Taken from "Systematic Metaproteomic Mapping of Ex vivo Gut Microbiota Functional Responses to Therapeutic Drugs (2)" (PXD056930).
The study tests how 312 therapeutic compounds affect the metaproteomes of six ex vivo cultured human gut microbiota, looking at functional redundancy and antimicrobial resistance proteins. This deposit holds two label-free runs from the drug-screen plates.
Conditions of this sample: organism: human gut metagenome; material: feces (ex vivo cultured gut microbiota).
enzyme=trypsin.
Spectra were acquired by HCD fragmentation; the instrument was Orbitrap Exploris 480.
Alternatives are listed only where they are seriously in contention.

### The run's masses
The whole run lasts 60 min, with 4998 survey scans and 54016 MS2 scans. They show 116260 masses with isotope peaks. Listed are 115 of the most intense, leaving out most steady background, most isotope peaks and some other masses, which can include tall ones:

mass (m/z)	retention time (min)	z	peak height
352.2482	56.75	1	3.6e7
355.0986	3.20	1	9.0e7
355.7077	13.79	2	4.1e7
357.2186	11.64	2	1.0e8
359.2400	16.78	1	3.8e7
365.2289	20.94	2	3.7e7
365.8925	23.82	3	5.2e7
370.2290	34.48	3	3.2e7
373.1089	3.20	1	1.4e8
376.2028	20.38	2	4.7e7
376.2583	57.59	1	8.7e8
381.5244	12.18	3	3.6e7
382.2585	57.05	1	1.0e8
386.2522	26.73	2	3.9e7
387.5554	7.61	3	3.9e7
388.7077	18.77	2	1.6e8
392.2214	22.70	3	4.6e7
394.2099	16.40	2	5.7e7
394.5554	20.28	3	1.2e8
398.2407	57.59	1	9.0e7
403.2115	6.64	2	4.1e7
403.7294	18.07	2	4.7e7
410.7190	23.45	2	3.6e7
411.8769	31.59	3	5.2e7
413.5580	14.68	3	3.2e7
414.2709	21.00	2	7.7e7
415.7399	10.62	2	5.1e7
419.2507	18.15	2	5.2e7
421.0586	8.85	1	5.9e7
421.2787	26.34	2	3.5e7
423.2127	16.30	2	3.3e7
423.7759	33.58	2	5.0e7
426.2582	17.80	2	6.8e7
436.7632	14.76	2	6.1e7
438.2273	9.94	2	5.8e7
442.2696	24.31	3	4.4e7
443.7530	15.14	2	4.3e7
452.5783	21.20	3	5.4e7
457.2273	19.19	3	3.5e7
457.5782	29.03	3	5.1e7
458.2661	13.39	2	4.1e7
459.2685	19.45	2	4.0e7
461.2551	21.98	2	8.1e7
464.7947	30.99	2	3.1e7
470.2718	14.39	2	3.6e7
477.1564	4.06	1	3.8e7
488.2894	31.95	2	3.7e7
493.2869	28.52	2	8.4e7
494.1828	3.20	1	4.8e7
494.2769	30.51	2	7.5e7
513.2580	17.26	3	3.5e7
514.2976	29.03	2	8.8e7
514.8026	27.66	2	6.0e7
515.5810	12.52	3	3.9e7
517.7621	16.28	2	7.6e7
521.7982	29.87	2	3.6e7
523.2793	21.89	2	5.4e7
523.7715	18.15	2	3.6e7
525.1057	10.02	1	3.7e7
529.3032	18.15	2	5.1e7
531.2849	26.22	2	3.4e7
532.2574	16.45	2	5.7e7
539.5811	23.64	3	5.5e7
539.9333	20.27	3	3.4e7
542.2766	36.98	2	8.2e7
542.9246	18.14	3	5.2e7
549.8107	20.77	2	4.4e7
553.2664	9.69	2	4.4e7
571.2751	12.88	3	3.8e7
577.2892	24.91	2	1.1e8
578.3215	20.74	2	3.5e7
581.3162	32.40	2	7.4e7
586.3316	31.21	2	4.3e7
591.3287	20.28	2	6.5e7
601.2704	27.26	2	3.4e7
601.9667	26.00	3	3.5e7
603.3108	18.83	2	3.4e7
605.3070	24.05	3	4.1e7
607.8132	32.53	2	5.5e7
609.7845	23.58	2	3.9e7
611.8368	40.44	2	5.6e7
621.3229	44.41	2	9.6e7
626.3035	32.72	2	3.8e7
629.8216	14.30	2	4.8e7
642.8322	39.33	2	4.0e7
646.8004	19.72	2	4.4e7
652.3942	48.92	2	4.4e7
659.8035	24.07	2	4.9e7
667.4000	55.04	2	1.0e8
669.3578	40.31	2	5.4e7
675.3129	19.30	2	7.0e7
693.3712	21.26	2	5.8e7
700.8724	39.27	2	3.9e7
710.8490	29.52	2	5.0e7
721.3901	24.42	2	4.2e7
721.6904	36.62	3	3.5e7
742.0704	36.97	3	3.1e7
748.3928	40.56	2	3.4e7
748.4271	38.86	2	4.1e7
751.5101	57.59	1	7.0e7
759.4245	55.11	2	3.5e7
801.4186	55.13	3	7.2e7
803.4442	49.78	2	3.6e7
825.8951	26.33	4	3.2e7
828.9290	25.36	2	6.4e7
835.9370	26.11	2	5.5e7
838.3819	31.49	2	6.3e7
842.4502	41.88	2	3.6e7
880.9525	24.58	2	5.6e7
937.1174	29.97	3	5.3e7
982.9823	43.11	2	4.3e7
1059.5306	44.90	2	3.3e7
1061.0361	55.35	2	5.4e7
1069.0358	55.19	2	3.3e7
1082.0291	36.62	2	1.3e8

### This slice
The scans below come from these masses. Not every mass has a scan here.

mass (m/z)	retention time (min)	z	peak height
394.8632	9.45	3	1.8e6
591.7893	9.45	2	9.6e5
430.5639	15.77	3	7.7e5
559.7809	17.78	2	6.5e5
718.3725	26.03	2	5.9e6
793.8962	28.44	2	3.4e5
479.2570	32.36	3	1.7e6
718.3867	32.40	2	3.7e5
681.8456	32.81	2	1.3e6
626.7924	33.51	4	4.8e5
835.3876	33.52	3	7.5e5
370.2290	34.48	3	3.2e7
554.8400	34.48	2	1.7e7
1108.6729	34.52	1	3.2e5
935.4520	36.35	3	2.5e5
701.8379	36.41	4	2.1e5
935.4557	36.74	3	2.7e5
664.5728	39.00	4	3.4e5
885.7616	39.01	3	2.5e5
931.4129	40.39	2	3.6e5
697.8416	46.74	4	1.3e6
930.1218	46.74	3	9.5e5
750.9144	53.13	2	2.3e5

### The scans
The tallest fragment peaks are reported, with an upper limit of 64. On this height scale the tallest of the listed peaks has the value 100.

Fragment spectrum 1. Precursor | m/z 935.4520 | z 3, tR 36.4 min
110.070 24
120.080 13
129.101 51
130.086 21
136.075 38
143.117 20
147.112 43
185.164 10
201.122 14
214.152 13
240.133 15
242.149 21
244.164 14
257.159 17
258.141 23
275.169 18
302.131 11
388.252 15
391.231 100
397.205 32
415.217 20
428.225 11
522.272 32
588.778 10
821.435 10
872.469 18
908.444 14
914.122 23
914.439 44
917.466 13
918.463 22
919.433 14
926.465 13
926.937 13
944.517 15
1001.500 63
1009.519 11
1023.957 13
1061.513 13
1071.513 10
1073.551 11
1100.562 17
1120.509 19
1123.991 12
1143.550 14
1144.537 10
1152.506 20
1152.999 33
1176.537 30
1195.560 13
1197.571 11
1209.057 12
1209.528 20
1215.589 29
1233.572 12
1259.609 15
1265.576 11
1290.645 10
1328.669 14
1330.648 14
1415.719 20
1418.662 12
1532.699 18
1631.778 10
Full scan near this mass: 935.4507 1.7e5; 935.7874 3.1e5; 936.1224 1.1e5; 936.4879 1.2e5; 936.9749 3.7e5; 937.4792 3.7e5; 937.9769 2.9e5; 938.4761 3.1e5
Peak identities:
* 129.101 = y1-H2O
* 147.112 = y1
* 136.075 = imm Y
* 1152.999 = b20²⁺+i
* 522.272 = b9-H2O²⁺
* 1176.537 = b10
* 110.070 = imm H
* 258.141 = y2-NH3
* 130.086 = y1-NH3
* 1152.506 = b20²⁺
* 1209.528 = y21-H2O²⁺
* 872.469 = y8
* 275.169 = y2
* 257.159 = y2-H2O
* 388.252 = y3
* 1061.513 = b9
* 1023.957 = b17²⁺
* 1209.057 = b21²⁺
* 1123.991 = b19²⁺
* 1418.662 = b12
* 428.225 = y8-NH3²⁺
* 1265.576 = b22²⁺
* 1009.519 = y9
* 588.778 = b10²⁺
* 185.164 = a2
Possible identities:
  IVRPETSYDDLEEM[Oxidation]THNAEGILQK (prob. 90%)

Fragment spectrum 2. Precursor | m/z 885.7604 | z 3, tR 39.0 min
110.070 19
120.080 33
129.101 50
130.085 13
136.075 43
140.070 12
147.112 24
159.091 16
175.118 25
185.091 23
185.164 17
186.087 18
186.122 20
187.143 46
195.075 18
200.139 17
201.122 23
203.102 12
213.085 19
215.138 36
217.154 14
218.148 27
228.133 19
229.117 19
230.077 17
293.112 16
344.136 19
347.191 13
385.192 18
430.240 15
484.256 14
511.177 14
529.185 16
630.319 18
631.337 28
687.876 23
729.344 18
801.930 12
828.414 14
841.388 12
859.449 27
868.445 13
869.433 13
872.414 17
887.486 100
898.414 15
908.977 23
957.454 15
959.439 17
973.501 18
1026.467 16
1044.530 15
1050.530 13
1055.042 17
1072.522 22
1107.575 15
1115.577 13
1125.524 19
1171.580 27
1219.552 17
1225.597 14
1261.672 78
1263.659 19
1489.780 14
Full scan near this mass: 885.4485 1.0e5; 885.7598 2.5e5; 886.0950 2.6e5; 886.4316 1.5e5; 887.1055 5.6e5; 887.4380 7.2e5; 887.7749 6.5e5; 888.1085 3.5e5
Peak identities:
* 1261.672 = y11
* 129.101 = y1-H2O
* 136.075 = imm Y
* 120.080 = imm F
* 631.337 = y11²⁺
* 859.449 = y15²⁺
* 218.148 = y2
* 147.112 = y1
* 201.122 = y2-NH3
* 908.977 = y16²⁺
* 687.876 = y12²⁺
* 213.085 = b2-H2O
* 973.501 = y17²⁺
* 1219.552 = b21²⁺
* 1055.042 = y18²⁺
* 200.139 = y2-H2O
* 529.185 = b5-H2O
* 430.240 = PGFK internal
* 1489.780 = y13
* 130.085 = y1-NH3
* 347.191 = y3
* 203.102 = a2
* 801.930 = y14²⁺
Possible identities:
  ETDNSYEVDIDLPGFKKDEIEAK (prob. 99%)

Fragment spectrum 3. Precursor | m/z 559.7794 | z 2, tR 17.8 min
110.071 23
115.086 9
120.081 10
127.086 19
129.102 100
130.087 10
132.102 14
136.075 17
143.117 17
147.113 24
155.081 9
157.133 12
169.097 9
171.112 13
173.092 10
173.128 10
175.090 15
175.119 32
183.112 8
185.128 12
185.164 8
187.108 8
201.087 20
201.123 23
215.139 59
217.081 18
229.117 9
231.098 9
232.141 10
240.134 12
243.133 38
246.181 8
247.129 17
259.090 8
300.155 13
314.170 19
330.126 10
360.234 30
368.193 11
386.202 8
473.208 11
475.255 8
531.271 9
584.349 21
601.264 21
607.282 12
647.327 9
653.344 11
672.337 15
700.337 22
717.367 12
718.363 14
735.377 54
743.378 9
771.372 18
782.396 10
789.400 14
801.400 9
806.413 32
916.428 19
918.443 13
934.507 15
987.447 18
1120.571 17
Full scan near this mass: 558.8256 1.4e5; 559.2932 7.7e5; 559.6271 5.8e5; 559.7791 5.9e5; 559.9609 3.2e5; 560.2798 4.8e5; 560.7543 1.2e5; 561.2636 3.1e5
Peak identities:
* 175.119 = y1
* 201.123 = b2
* 718.363 = y7
* 789.400 = y8
* 918.443 = y9
* 232.141 = y2
* 173.128 = a2
* 647.327 = y6
* 183.112 = b2-H2O
Possible identities:
  VTEAAAIAC[Carbamidomethyl]GR (prob. 90%)

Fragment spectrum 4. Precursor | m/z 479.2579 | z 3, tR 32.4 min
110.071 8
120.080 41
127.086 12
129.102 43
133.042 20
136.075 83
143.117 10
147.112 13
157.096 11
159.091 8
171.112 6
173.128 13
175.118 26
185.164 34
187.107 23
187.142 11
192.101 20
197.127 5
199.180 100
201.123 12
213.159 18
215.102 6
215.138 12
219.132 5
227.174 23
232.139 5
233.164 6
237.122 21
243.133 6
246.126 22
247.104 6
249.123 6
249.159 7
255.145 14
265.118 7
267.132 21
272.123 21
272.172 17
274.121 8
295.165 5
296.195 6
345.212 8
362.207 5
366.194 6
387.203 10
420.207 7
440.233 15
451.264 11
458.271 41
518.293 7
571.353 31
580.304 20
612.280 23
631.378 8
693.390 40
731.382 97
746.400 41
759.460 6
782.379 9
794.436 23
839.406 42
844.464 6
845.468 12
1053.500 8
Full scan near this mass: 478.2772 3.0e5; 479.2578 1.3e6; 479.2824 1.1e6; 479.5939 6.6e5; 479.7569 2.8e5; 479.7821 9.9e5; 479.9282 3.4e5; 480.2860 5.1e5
Peak identities:
* 199.180 = a2
* 839.406 = y9
* 693.390 = b8-H2O
* 175.118 = y1
* 227.174 = b2
* 612.280 = y6
* 272.123 = GVD internal
* 440.233 = y4
* 782.379 = y8
* 110.071 = imm H
* 1053.500 = y11
* 420.207 = y9²⁺
* 232.139 = y2
Possible identities:
  LLGVDVGGIGDAHGR (prob. 99%)

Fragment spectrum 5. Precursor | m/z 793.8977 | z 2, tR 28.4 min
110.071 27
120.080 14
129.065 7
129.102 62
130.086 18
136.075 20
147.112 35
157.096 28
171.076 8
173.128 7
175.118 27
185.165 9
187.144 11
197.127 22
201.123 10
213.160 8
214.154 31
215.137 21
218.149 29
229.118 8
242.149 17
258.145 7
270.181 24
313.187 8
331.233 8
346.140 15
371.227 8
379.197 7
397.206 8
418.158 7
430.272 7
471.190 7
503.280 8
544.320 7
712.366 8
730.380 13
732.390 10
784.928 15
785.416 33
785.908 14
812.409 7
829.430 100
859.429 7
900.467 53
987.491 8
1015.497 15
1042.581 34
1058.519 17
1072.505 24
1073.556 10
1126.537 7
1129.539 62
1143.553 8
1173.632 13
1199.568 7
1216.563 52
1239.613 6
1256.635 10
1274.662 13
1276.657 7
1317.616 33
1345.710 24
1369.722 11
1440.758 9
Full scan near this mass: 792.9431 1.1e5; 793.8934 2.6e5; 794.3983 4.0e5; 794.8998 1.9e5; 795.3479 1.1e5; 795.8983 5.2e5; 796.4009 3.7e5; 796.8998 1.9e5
Peak identities:
* 829.430 = y8
* 129.102 = a2
* 1129.539 = y12
* 900.467 = y9
* 1216.563 = y13
* 1317.616 = y14
* 157.096 = b2
* 175.118 = y1
* 270.181 = b3
* 1072.505 = y11
* 197.127 = LT-H2O internal
* 215.137 = LT internal
* 1015.497 = y10
* 187.144 = LT-CO internal
* 185.165 = VL-CO internal
* 371.227 = b4
* 213.160 = VL internal
* 430.272 = y4
* 544.320 = y5
* 812.409 = y8-NH3
Possible identities:
  GVLTSGGDAPGMNAAIR (prob. 99%)

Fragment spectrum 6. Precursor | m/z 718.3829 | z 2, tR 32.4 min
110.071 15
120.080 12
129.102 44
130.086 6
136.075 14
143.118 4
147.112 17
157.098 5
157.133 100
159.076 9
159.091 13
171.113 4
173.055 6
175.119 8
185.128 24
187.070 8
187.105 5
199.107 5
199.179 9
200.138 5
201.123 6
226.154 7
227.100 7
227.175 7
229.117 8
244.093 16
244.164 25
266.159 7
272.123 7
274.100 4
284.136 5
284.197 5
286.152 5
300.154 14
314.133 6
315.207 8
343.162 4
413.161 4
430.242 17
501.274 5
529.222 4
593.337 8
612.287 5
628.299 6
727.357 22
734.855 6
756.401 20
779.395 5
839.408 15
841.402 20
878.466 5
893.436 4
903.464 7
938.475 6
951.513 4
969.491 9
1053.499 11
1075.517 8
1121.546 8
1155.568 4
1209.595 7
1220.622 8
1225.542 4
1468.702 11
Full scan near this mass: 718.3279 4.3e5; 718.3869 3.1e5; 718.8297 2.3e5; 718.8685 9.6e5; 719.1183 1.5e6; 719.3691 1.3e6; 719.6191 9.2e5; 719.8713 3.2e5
Same neutral mass as scan 4, at another charge and at about the same time. Shared peaks include that scan's b2, y1, y6, y9 and y11.
Peak identities:
* 839.408 = y9
* 110.071 = imm H
* 1053.499 = y11
* 199.179 = a2
* 175.119 = y1
* 227.175 = b2
* 1209.595 = y13
* 938.475 = y10
* 284.197 = b3
* 612.287 = y6
Possible identities:
  LLGVDVGGIGDAHGR (prob. 90%)
Likely interfering peptide: AIDAGVDAVHKVEVPESWKNPEADAPK (4+), giving y1 147.112, b2 185.128, y2 244.164, b3 300.154, y7 727.357, y8 841.402, y13 1468.702

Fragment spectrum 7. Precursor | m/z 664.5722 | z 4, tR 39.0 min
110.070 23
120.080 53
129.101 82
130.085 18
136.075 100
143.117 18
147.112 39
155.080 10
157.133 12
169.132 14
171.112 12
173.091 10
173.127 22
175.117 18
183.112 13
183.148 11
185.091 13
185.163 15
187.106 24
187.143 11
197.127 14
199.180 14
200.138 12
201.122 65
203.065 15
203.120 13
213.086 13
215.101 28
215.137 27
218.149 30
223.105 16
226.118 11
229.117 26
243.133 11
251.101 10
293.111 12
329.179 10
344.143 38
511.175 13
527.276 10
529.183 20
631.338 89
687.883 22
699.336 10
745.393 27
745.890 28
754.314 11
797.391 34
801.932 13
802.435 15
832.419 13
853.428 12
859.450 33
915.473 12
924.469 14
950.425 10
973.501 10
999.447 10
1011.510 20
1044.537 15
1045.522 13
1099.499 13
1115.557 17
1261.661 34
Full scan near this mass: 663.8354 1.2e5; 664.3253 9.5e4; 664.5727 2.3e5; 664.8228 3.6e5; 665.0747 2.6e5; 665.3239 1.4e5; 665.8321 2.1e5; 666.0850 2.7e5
The same neutral mass as scan 2, in a different charge state and at about the same time. Shared peaks include that scan's y1, y2, y11, y11²⁺, y12²⁺, y14²⁺, y15²⁺ and y17²⁺.
Peak identities:
* 136.075 = imm Y
* 631.338 = y11²⁺
* 129.101 = y1-H2O
* 201.122 = y2-NH3
* 120.080 = imm F
* 147.112 = y1
* 344.143 = EVD internal
* 1261.661 = y11
* 859.450 = y15²⁺
* 218.149 = y2
* 745.890 = y13²⁺+i
* 215.101 = VD internal
* 745.393 = y13²⁺
* 215.137 = EI-CO internal
* 229.117 = EV internal
* 187.106 = VD-CO internal
* 687.883 = y12²⁺
* 529.183 = b5-H2O
* 130.085 = y1-NH3
* 223.105 = SY-CO internal
* 802.435 = y14²⁺+i
* 801.932 = y14²⁺
* 213.086 = b2-H2O
* 200.138 = y2-H2O
* 293.111 = YE internal
* 243.133 = EI internal
* 155.080 = PG internal
* 973.501 = y17²⁺
* 329.179 = y3-H2O
* 251.101 = SY internal
Possible identities:
  ETDNSYEVDIDLPGFKKDEIEAK (prob. 90%)

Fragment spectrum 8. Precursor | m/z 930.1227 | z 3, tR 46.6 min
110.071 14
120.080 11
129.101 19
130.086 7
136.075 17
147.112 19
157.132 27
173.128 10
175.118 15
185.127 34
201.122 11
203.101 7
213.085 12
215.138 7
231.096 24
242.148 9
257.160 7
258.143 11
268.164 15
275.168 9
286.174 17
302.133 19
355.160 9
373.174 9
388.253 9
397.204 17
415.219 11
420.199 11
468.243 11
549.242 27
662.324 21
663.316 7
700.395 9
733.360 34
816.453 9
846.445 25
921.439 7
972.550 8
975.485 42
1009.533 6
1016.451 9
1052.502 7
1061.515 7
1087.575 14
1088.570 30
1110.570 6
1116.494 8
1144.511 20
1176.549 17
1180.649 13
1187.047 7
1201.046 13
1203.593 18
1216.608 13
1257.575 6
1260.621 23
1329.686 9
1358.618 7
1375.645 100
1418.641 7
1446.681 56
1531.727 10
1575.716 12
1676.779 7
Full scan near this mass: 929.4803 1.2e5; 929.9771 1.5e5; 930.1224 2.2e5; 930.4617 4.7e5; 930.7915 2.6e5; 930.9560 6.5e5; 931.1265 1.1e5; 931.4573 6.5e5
Relative to scan 1, the neutral mass is about 15.99 Da lighter. Recurring here: scan 1's b9, b10, b12, y1, y2, y3 and y9. Shifted by that mass, divided by the ion's charge: that scan's b20²⁺ to 1144.511, b21²⁺ to 1201.046, b22²⁺ to 1257.575.
Peak identities:
* 1144.511 = b20²⁺
* 147.112 = y1
* 129.101 = y1-H2O
* 1176.549 = b10
* 136.075 = imm Y
* 110.071 = imm H
* 1201.046 = b21²⁺
* 258.143 = y2-NH3
* 275.168 = y2
* 388.253 = y3
* 130.086 = y1-NH3
* 1061.515 = b9
* 257.160 = y2-H2O
* 1418.641 = b12
* 1009.533 = y9
* 1257.575 = b22²⁺
* 1110.570 = y10
Possible identities:
  IVRPETSYDDLEEMTHNAEGILQK (prob. 90%)
Likely interfering peptide: ALTEANGDIELAIENMR (2+), giving y1 175.118, b2 185.127, b3 286.174, y3 420.199, y4 549.242, y5 662.324, y6 733.360, y7 846.445, y8 975.485, y9 1088.570, y10 1203.593, y11 1260.621

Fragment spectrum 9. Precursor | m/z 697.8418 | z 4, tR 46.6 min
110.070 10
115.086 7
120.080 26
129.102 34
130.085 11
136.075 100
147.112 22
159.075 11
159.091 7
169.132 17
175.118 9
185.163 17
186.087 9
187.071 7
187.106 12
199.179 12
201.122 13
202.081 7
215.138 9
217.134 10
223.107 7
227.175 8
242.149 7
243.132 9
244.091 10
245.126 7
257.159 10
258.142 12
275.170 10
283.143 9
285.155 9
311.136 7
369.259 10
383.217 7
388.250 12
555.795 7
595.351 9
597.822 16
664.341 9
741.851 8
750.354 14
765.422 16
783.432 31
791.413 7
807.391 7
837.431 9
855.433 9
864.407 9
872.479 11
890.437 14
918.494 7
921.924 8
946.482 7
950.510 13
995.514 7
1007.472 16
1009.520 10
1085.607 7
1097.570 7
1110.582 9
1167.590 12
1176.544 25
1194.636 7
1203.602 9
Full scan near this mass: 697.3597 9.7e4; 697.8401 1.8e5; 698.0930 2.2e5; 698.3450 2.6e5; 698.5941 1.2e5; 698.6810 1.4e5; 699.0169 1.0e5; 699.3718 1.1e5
Same neutral mass as scan 8, in a different charge state and at about the same time. Recurring here: that scan's b10, y1, y2, y3, y9 and y10.
Peak identities:
* 136.075 = imm Y
* 129.102 = y1-H2O
* 783.432 = b7
* 1176.544 = b10
* 147.112 = y1
* 185.163 = a2
* 765.422 = b7-H2O
* 750.354 = y13²⁺
* 258.142 = y2-NH3
* 199.179 = IL-CO internal
* 388.250 = y3
* 872.479 = y8
* 159.075 = EG-CO internal
* 130.085 = y1-NH3
* 257.159 = y2-H2O
* 110.070 = imm H
* 1009.520 = y9
* 369.259 = b3
* 275.170 = y2
* 243.132 = LE internal
* 595.351 = b5
* 215.138 = LE-CO internal
* 864.407 = y15²⁺
* 1110.582 = y10
* 186.087 = NA internal
* 921.924 = y16²⁺
* 227.175 = IL internal
* 741.851 = y13-NH3²⁺
* 383.217 = b7-H2O²⁺
* 918.494 = a8
* 242.149 = LQ internal
* 946.482 = b8
* 555.795 = y10²⁺
* 187.071 = EG internal
Possible identities:
  IVRPETSYDDLEEMTHNAEGILQK (prob. 99%)

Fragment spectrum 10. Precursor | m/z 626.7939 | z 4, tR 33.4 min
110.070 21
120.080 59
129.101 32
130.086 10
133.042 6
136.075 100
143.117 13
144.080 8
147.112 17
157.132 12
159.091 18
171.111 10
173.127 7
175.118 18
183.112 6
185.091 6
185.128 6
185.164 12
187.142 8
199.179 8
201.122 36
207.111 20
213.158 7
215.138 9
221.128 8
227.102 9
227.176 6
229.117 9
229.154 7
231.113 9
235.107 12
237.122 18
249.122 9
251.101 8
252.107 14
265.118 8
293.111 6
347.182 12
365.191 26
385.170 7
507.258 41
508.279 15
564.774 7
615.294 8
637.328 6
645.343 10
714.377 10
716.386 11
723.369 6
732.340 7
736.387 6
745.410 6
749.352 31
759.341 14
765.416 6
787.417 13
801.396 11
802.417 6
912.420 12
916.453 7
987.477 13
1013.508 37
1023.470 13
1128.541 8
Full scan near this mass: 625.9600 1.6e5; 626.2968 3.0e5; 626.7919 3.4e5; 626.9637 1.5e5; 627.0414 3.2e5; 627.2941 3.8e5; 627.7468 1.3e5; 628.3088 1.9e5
Peak identities:
* 136.075 = imm Y
* 120.080 = imm F
* 507.258 = y9²⁺
* 1013.508 = y9
* 749.352 = b7
* 365.191 = b3
* 110.070 = imm H
* 207.111 = SF-CO internal
* 175.118 = y1
* 508.279 = y4
* 252.107 = b2
* 787.417 = y7
* 912.420 = b8
* 235.107 = SF internal
* 347.182 = b3-H2O
* 716.386 = y6
* 645.343 = y5
* 227.102 = PE internal
* 249.122 = FT internal
* 231.113 = FT-H2O internal
* 1128.541 = y10
* 221.128 = FT-CO internal
* 265.118 = YE-CO internal
* 615.294 = y11²⁺
* 564.774 = y10²⁺
* 385.170 = PTAD internal
* 732.340 = y13²⁺
* 916.453 = y8
* 293.111 = YE internal
Possible identities:
  HNIPTADYESFTDPEAAHAYVR (prob. 99%)

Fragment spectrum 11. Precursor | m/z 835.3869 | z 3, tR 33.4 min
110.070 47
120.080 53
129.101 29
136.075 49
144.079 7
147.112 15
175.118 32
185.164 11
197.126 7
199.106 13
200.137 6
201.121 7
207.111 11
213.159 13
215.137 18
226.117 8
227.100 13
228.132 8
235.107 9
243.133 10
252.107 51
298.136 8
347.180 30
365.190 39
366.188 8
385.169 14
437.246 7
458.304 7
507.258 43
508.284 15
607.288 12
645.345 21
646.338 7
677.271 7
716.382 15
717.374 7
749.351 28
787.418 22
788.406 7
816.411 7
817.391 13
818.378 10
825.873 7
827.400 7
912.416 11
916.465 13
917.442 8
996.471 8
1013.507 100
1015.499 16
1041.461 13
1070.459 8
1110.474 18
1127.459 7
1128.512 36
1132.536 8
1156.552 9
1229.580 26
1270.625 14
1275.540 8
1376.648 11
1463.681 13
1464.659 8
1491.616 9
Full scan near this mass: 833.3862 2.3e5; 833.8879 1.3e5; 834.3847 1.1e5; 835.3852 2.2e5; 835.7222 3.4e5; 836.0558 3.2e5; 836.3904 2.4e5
Same neutral mass as scan 10, in a different charge state and at about the same time. Recurring here: scan 10's y1, y4, y5, y6, y7, y8, y9 and y9²⁺.
Peak identities:
* 1013.507 = y9
* 120.080 = imm F
* 252.107 = b2
* 136.075 = imm Y
* 110.070 = imm H
* 507.258 = y9²⁺
* 365.190 = b3
* 175.118 = y1
* 347.180 = b3-H2O
* 749.351 = b7
* 1229.580 = y11
* 787.418 = y7
* 645.345 = y5
* 1110.474 = b10-H2O
* 508.284 = y4
* 716.382 = y6
* 385.169 = PTAD internal
* 227.100 = PE internal
* 199.106 = PT internal
* 916.465 = y8
* 1463.681 = y13
* 1041.461 = b9
* 1376.648 = y12
* 207.111 = SF-CO internal
* 912.416 = b8
* 235.107 = SF internal
* 1491.616 = b13
* 1275.540 = b11
* 996.471 = y9-NH3
* 228.132 = NI internal
* 298.136 = PEA internal
* 677.271 = PTADYE internal
* 437.246 = y3
* 200.137 = NI-CO internal
Possible identities:
  HNIPTADYESFTDPEAAHAYVR (prob. 99%)

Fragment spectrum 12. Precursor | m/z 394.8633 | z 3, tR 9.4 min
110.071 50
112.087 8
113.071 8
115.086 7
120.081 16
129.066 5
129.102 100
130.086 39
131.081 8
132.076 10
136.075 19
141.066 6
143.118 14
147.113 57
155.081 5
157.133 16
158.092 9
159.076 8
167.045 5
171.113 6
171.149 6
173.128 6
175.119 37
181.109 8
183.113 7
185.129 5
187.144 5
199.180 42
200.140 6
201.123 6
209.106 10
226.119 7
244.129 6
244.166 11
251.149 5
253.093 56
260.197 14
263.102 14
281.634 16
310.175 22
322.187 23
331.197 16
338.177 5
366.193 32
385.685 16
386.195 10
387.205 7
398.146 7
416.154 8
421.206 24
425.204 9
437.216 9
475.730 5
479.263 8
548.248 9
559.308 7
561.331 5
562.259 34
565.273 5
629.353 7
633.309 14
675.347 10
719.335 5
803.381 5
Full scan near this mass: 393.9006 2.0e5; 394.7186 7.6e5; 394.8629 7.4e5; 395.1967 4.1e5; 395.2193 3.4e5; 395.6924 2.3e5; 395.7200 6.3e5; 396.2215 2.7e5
Peak identities:
* 129.102 = y1-H2O
* 147.113 = y1
* 110.071 = imm H
* 130.086 = y1-NH3
* 421.206 = y7²⁺
* 385.685 = y6²⁺
* 260.197 = y2
* 633.309 = y5
Possible identities:
  NQVAHDEELK (prob. 99%)

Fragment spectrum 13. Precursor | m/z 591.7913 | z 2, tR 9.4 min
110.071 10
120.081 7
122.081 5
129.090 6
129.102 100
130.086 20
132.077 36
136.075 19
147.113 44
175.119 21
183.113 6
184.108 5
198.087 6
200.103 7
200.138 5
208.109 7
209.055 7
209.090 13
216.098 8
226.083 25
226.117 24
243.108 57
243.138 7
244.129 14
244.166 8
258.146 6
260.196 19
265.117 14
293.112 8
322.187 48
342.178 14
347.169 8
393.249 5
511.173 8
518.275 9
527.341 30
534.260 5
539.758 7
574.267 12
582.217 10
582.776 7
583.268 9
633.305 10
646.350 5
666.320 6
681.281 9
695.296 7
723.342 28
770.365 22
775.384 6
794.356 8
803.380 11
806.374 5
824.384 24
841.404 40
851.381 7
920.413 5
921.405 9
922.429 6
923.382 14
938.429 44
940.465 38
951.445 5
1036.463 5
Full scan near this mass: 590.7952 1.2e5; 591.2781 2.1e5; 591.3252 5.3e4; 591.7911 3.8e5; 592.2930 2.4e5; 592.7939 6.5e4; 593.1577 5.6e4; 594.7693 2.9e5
The same neutral mass as scan 12, in a different charge state and at about the same time. Recurring here: scan 12's y1, y2 and y5.
Peak identities:
* 129.102 = y1-H2O
* 243.108 = b2
* 147.113 = y1
* 841.404 = y7
* 940.465 = y8
* 226.083 = b2-NH3
* 824.384 = y7-NH3
* 770.365 = y6
* 130.086 = y1-NH3
* 260.196 = y2
* 923.382 = b8
* 342.178 = b3
* 110.071 = imm H
* 633.305 = y5
* 518.275 = y4
* 583.268 = p-NH3²⁺
* 511.173 = HDEE internal
* 582.776 = p-H2O²⁺
* 1036.463 = b9
Possible identities:
  NQVAHDEELK (prob. 99%)

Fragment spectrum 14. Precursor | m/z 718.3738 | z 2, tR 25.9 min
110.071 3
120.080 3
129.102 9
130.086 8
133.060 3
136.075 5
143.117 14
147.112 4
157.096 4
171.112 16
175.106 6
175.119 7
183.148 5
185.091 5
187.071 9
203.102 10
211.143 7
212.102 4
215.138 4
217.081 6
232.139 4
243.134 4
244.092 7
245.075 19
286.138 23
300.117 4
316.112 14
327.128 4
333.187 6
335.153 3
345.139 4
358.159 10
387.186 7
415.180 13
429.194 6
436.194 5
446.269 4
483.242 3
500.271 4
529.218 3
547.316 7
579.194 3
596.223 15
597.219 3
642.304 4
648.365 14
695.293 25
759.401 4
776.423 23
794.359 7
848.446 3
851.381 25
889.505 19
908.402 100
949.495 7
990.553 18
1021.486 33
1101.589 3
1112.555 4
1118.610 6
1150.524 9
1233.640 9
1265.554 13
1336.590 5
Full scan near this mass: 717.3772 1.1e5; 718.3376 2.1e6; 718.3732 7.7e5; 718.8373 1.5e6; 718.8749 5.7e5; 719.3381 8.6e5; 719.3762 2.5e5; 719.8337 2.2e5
Peak identities:
* 776.423 = y7
* 889.505 = y8
* 990.553 = y9
* 648.365 = y6
* 203.102 = b2
* 1233.640 = y11
* 547.316 = y5
* 175.119 = y1
* 175.106 = a2
* 333.187 = y3
* 1118.610 = y10
* 185.091 = b2-H2O
* 232.139 = y2
* 759.401 = y7-NH3
* 327.128 = TDQ-H2O internal
* 300.117 = b3-H2O
* 345.139 = TDQ internal
* 446.269 = y4
* 642.304 = b6-H2O
* 1101.589 = y10-NH3
* 529.218 = b5-H2O
Possible identities:
  TTDQTLQTTLTGR (prob. 99%)

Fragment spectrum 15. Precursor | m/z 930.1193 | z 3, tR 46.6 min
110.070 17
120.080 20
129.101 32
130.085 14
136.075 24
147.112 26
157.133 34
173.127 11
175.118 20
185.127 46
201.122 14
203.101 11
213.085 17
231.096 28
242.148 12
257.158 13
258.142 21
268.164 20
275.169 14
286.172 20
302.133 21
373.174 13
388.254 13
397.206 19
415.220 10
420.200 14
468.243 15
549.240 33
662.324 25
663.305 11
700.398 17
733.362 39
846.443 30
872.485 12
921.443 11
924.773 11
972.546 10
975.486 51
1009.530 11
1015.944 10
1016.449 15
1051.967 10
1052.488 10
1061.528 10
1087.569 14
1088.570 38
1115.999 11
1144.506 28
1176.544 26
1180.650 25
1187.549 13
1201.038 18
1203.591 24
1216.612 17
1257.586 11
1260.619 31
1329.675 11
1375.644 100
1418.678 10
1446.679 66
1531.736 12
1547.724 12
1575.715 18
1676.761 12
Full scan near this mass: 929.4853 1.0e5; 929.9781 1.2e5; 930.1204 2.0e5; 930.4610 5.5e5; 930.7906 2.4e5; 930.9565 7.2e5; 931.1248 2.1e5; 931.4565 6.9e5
The same neutral mass as scan 9, at another charge and at about the same time. Shared peaks include scan 9's b10, y1, y2, y3, y8 and y9.
Peak identities:
* 129.101 = y1-H2O
* 1144.506 = b20²⁺
* 1176.544 = b10
* 147.112 = y1
* 136.075 = imm Y
* 258.142 = y2-NH3
* 1201.038 = b21²⁺
* 110.070 = imm H
* 1016.449 = b17²⁺+i
* 130.085 = y1-NH3
* 275.169 = y2
* 257.158 = y2-H2O
* 388.254 = y3
* 1547.724 = b13
* 872.485 = y8
* 1115.999 = b19²⁺
* 1257.586 = b22²⁺
* 1009.530 = y9
* 1015.944 = b17²⁺
* 1418.678 = b12
* 1061.528 = b9
Possible identities:
  IVRPETSYDDLEEMTHNAEGILQK (prob. 99%)
Likely interfering peptide: ALTEANGDIELAIENMR (2+), giving y1 175.118, b2 185.127, b3 286.172, y3 420.200, y4 549.240, y5 662.324, y6 733.362, y7 846.443, y8 975.486, y9 1088.570, y10 1203.591, y11 1260.619

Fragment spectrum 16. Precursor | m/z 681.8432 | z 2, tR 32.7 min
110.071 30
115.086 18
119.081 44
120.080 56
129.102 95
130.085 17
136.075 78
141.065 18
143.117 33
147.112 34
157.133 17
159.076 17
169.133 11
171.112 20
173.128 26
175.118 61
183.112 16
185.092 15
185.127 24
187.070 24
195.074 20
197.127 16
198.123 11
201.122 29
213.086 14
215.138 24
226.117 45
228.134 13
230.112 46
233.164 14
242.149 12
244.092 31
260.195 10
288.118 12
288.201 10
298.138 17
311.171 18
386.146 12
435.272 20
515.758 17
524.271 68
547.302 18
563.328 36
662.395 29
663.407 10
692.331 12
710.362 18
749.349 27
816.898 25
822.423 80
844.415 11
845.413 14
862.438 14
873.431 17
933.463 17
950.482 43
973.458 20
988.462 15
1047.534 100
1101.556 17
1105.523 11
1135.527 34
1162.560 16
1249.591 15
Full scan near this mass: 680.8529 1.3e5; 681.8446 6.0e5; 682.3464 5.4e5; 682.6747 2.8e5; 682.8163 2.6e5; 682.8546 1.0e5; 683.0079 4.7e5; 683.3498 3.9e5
Peak identities:
* 1047.534 = y8
* 822.423 = y6
* 524.271 = y8²⁺
* 175.118 = y1
* 120.080 = imm F
* 950.482 = y7
* 563.328 = y4
* 662.395 = y5
* 201.122 = b2
* 173.128 = a2
* 435.272 = y3
* 298.138 = b3-H2O
* 933.463 = y7-NH3
* 515.758 = y8-NH3²⁺
* 1162.560 = y9
* 183.112 = b2-H2O
* 1249.591 = y10
* 386.146 = PQC[Carbamidomethyl] internal
* 288.201 = y2
Possible identities:
  LSDPQC[Carbamidomethyl]VQFLR (prob. 99%)

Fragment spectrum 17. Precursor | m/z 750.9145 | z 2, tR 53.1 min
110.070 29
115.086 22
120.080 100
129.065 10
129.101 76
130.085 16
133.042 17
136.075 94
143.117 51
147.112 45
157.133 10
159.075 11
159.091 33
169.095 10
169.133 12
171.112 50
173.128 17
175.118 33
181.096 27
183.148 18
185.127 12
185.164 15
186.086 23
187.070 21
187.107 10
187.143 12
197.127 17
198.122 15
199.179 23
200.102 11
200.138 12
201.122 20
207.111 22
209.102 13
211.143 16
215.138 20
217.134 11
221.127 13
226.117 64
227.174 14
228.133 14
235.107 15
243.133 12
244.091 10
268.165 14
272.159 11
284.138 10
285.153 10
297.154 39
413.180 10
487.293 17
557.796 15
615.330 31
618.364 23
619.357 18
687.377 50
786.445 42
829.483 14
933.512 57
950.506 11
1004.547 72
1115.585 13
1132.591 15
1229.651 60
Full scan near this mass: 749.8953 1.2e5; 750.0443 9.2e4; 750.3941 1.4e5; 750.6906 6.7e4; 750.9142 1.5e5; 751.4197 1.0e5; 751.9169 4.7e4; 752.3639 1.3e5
Peak identities:
* 120.080 = imm F
* 1004.547 = y10
* 1229.651 = y12
* 933.512 = y9
* 143.117 = a2
* 687.377 = y7
* 171.112 = b2
* 786.445 = y8
* 297.154 = PQA internal
* 175.118 = y1
* 615.330 = y12²⁺
* 487.293 = y5
* 1132.591 = y11
* 557.796 = y11-H2O²⁺
* 1115.585 = y11-NH3
* 272.159 = b3
* 200.102 = AAG internal
Possible identities:
  GITPQAFVAEIAAGR (prob. 99%)

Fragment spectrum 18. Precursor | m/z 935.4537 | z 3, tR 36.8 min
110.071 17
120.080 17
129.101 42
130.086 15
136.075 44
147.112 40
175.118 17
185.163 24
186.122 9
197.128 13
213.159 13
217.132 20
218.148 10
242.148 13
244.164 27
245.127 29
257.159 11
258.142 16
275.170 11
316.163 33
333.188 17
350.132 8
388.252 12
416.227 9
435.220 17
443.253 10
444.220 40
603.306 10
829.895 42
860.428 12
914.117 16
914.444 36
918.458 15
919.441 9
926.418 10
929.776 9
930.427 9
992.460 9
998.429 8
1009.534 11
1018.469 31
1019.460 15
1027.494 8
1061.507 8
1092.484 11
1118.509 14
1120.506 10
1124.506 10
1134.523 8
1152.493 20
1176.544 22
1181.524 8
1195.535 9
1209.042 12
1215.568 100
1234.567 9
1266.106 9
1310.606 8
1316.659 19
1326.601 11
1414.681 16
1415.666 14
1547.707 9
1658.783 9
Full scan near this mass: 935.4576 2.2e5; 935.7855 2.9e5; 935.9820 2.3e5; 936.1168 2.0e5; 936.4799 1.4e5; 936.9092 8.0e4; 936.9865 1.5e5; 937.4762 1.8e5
The same precursor as scan 1 and at about the same time. Shared peaks include that scan's b9, b10, b20²⁺, b21²⁺, y1, y2, y3 and y9.
Peak identities:
* 136.075 = imm Y
* 129.101 = y1-H2O
* 147.112 = y1
* 914.444 = p-CH4SO³⁺+i
* 185.163 = a2
* 1176.544 = b10
* 1152.493 = b20²⁺
* 110.071 = imm H
* 258.142 = y2-NH3
* 914.117 = p-CH4SO³⁺
* 130.086 = y1-NH3
* 213.159 = b2
* 388.252 = y3
* 1209.042 = b21²⁺
* 275.170 = y2
* 257.159 = y2-H2O
* 1009.534 = y9
* 1547.707 = b13
* 929.776 = p-NH3³⁺
* 1061.507 = b9
Possible identities:
  IVRPETSYDDLEEM[Oxidation]THNAEGILQK (prob. 90%)

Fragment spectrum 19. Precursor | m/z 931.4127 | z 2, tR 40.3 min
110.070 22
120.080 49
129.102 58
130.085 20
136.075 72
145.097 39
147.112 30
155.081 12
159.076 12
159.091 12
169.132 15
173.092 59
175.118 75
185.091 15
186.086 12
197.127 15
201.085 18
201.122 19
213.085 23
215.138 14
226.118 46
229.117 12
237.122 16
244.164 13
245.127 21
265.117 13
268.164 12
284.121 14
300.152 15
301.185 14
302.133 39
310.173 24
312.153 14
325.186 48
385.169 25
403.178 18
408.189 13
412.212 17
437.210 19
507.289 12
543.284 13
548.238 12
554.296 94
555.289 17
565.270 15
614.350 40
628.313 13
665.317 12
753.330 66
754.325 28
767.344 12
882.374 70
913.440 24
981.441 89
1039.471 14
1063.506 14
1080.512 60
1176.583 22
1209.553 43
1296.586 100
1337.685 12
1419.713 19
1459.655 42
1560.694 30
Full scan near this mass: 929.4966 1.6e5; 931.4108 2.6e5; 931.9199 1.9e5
Peak identities:
* 1296.586 = y11
* 981.441 = y8
* 175.118 = y1
* 136.075 = imm Y
* 882.374 = y7
* 753.330 = y6
* 1080.512 = y9
* 173.092 = b2
* 120.080 = imm F
* 1209.553 = y10
* 1459.655 = y12
* 145.097 = a2
* 302.133 = b3
* 1560.694 = y13
* 385.169 = b4-H2O
* 437.210 = y3
* 201.122 = EV-CO internal
* 403.178 = b4
* 201.085 = AE internal
* 237.122 = TY-CO internal
* 565.270 = y4
* 284.121 = b3-H2O
* 265.117 = TY internal
* 548.238 = b5-H2O
* 155.081 = b2-H2O
* 229.117 = EV internal
Possible identities:
  TAETYSEVVEGMQFDR (prob. 99%)

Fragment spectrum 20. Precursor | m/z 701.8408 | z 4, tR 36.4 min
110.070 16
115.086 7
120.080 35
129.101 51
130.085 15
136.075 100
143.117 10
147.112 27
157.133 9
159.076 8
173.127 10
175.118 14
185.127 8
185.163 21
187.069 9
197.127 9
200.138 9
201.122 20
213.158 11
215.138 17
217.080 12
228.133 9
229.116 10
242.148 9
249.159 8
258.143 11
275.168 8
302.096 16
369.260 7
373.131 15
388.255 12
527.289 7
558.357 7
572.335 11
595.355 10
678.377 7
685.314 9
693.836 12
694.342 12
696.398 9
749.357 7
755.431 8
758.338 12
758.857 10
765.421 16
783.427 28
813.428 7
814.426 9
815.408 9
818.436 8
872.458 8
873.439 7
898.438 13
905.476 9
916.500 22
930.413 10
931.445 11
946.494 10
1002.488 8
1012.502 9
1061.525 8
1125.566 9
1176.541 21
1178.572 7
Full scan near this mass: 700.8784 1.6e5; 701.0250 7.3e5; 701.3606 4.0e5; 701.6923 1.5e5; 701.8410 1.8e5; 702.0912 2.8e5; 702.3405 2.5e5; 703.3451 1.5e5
Same neutral mass as scan 1, at another charge and at about the same time. The peaks in common include scan 1's b9, b10, y1, y2 and y3.
Peak identities:
* 136.075 = imm Y
* 129.101 = y1-H2O
* 783.427 = b7
* 147.112 = y1
* 1176.541 = b10
* 185.163 = a2
* 201.122 = DL-CO internal
* 110.070 = imm H
* 765.421 = b7-H2O
* 130.085 = y1-NH3
* 388.255 = y3
* 694.342 = y12²⁺+i
* 693.836 = y12²⁺
* 258.143 = y2-NH3
* 213.158 = b2
* 946.494 = b8
* 229.116 = DL internal
* 595.355 = b5
* 696.398 = b6
* 685.314 = y12-NH3²⁺
* 187.069 = EG internal
* 242.148 = LQ internal
* 275.168 = y2
* 755.431 = a7
* 159.076 = EG-CO internal
* 1061.525 = b9
* 749.357 = y13-H2O²⁺
* 558.357 = y5
* 369.260 = b3
* 678.377 = b6-H2O
Possible identities:
  IVRPETSYDDLEEM[Oxidation]THNAEGILQK (prob. 99%)

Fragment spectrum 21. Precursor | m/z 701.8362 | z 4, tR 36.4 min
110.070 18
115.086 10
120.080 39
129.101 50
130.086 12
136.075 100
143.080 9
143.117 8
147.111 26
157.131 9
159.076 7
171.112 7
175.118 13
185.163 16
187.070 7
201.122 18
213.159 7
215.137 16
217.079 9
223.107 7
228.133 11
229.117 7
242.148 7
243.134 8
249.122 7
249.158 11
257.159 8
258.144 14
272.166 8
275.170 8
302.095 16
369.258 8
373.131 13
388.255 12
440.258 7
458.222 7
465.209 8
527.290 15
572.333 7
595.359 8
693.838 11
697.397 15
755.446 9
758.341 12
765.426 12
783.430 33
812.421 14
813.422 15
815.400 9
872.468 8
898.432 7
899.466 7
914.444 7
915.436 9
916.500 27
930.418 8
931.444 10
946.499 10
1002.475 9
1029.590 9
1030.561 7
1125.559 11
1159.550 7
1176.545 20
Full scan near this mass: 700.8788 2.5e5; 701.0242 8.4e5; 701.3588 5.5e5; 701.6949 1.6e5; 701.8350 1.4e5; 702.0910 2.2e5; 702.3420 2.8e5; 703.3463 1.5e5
Same precursor as scan 20 and at about the same time. Recurring here: scan 20's b5, b7, b8, b10, y1, y2, y3 and y12²⁺.
Peak identities:
* 136.075 = imm Y
* 129.101 = y1-H2O
* 783.430 = b7
* 147.111 = y1
* 1176.545 = b10
* 110.070 = imm H
* 185.163 = a2
* 258.144 = y2-NH3
* 388.255 = y3
* 765.426 = b7-H2O
* 130.086 = y1-NH3
* 758.341 = y13²⁺
* 693.838 = y12²⁺
* 946.499 = b8
* 872.468 = y8
* 257.159 = y2-H2O
* 369.258 = b3
* 595.359 = b5
* 275.170 = y2
* 213.159 = b2
Possible identities:
  IVRPETSYDDLEEM[Oxidation]THNAEGILQK (prob. 90%)

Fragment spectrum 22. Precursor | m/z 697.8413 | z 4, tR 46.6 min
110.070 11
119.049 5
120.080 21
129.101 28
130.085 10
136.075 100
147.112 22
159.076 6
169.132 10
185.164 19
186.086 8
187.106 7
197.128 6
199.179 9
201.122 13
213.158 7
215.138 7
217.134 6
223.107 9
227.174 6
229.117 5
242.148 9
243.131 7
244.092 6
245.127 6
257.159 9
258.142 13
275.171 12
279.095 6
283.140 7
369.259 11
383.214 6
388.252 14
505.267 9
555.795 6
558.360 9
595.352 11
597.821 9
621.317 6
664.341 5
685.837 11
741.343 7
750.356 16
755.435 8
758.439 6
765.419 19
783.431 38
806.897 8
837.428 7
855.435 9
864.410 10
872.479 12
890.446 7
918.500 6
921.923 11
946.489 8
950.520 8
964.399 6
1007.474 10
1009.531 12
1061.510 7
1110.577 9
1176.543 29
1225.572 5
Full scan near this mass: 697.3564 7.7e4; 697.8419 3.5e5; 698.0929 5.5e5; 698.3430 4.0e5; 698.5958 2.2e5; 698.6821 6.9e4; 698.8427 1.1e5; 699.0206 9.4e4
Same neutral mass as scan 15, in a different charge state and at about the same time. Shared peaks include that scan's b9, b10, y1, y2, y3, y8 and y9.
Peak identities:
* 136.075 = imm Y
* 783.431 = b7
* 1176.543 = b10
* 129.101 = y1-H2O
* 147.112 = y1
* 185.164 = a2
* 765.419 = b7-H2O
* 750.356 = y13²⁺
* 388.252 = y3
* 258.142 = y2-NH3
* 201.122 = DL-CO internal
* 275.171 = y2
* 1009.531 = y9
* 872.479 = y8
* 921.923 = y16²⁺
* 369.259 = b3
* 110.070 = imm H
* 595.352 = b5
* 685.837 = y12²⁺
* 130.085 = y1-NH3
* 864.410 = y15²⁺
* 1110.577 = y10
* 505.267 = y9²⁺
* 257.159 = y2-H2O
* 199.179 = IL-CO internal
* 558.360 = y5
* 242.148 = LQ internal
* 755.435 = a7
* 946.489 = b8
* 806.897 = y14²⁺
* 186.086 = NA internal
* 213.158 = b2
* 215.138 = LE-CO internal
* 741.343 = y13-H2O²⁺
* 243.131 = LE internal
* 1061.510 = b9
* 555.795 = y10²⁺
* 918.500 = a8
* 621.317 = y11²⁺
* 227.174 = IL internal
* 279.095 = YD internal
* 383.214 = b7-H2O²⁺
* 758.439 = y7
* 229.117 = DL internal
Possible identities:
  IVRPETSYDDLEEMTHNAEGILQK (prob. 99%)

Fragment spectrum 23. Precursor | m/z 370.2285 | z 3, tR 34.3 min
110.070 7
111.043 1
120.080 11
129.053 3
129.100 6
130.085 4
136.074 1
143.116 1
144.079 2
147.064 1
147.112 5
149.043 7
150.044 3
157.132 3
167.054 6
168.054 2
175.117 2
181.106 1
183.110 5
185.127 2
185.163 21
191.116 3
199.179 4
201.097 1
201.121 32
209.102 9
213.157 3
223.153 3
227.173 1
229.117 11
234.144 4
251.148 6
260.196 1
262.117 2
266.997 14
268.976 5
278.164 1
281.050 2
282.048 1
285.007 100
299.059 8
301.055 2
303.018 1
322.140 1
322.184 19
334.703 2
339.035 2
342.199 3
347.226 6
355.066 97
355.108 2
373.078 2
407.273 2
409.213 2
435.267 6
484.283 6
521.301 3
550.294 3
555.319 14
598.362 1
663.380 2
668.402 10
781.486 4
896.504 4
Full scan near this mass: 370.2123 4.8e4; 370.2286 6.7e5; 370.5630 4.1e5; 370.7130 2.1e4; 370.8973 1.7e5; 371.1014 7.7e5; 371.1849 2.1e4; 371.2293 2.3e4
Peak identities:
* 185.163 = a2
* 555.319 = y5
* 668.402 = y6
* 110.070 = imm H
* 484.283 = y4
* 347.226 = y3
* 129.100 = y1-H2O
* 147.112 = y1
* 130.085 = y1-NH3
* 234.144 = y2
* 896.504 = y8
* 781.486 = y7
* 213.157 = b2
* 334.703 = y6²⁺
* 278.164 = y5²⁺
Possible identities:
  VLDLIAHISK (prob. 99%)

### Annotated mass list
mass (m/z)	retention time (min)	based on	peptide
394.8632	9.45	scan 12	NQVAHDEELK
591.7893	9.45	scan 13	NQVAHDEELK
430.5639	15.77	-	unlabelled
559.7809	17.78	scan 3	VTEAAAIAC[Carbamidomethyl]GR
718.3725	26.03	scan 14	TTDQTLQTTLTGR
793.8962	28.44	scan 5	GVLTSGGDAPGMNAAIR
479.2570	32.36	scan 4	LLGVDVGGIGDAHGR
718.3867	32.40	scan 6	LLGVDVGGIGDAHGR
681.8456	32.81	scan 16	LSDPQC[Carbamidomethyl]VQFLR
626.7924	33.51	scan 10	HNIPTADYESFTDPEAAHAYVR
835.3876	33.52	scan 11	HNIPTADYESFTDPEAAHAYVR
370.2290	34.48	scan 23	VLDLIAHISK
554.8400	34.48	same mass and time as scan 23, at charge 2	VLDLIAHISK
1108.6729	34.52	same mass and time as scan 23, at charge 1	VLDLIAHISK
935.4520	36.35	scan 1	IVRPETSYDDLEEM[Oxidation]THNAEGILQK
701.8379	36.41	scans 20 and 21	IVRPETSYDDLEEM[Oxidation]THNAEGILQK
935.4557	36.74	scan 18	IVRPETSYDDLEEM[Oxidation]THNAEGILQK
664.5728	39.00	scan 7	ETDNSYEVDIDLPGFKKDEIEAK
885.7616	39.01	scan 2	ETDNSYEVDIDLPGFKKDEIEAK
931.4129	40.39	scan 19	TAETYSEVVEGMQFDR
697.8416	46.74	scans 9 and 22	IVRPETSYDDLEEMTHNAEGILQK
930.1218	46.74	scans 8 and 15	IVRPETSYDDLEEMTHNAEGILQK
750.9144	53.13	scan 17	GITPQAFVAEIAAGR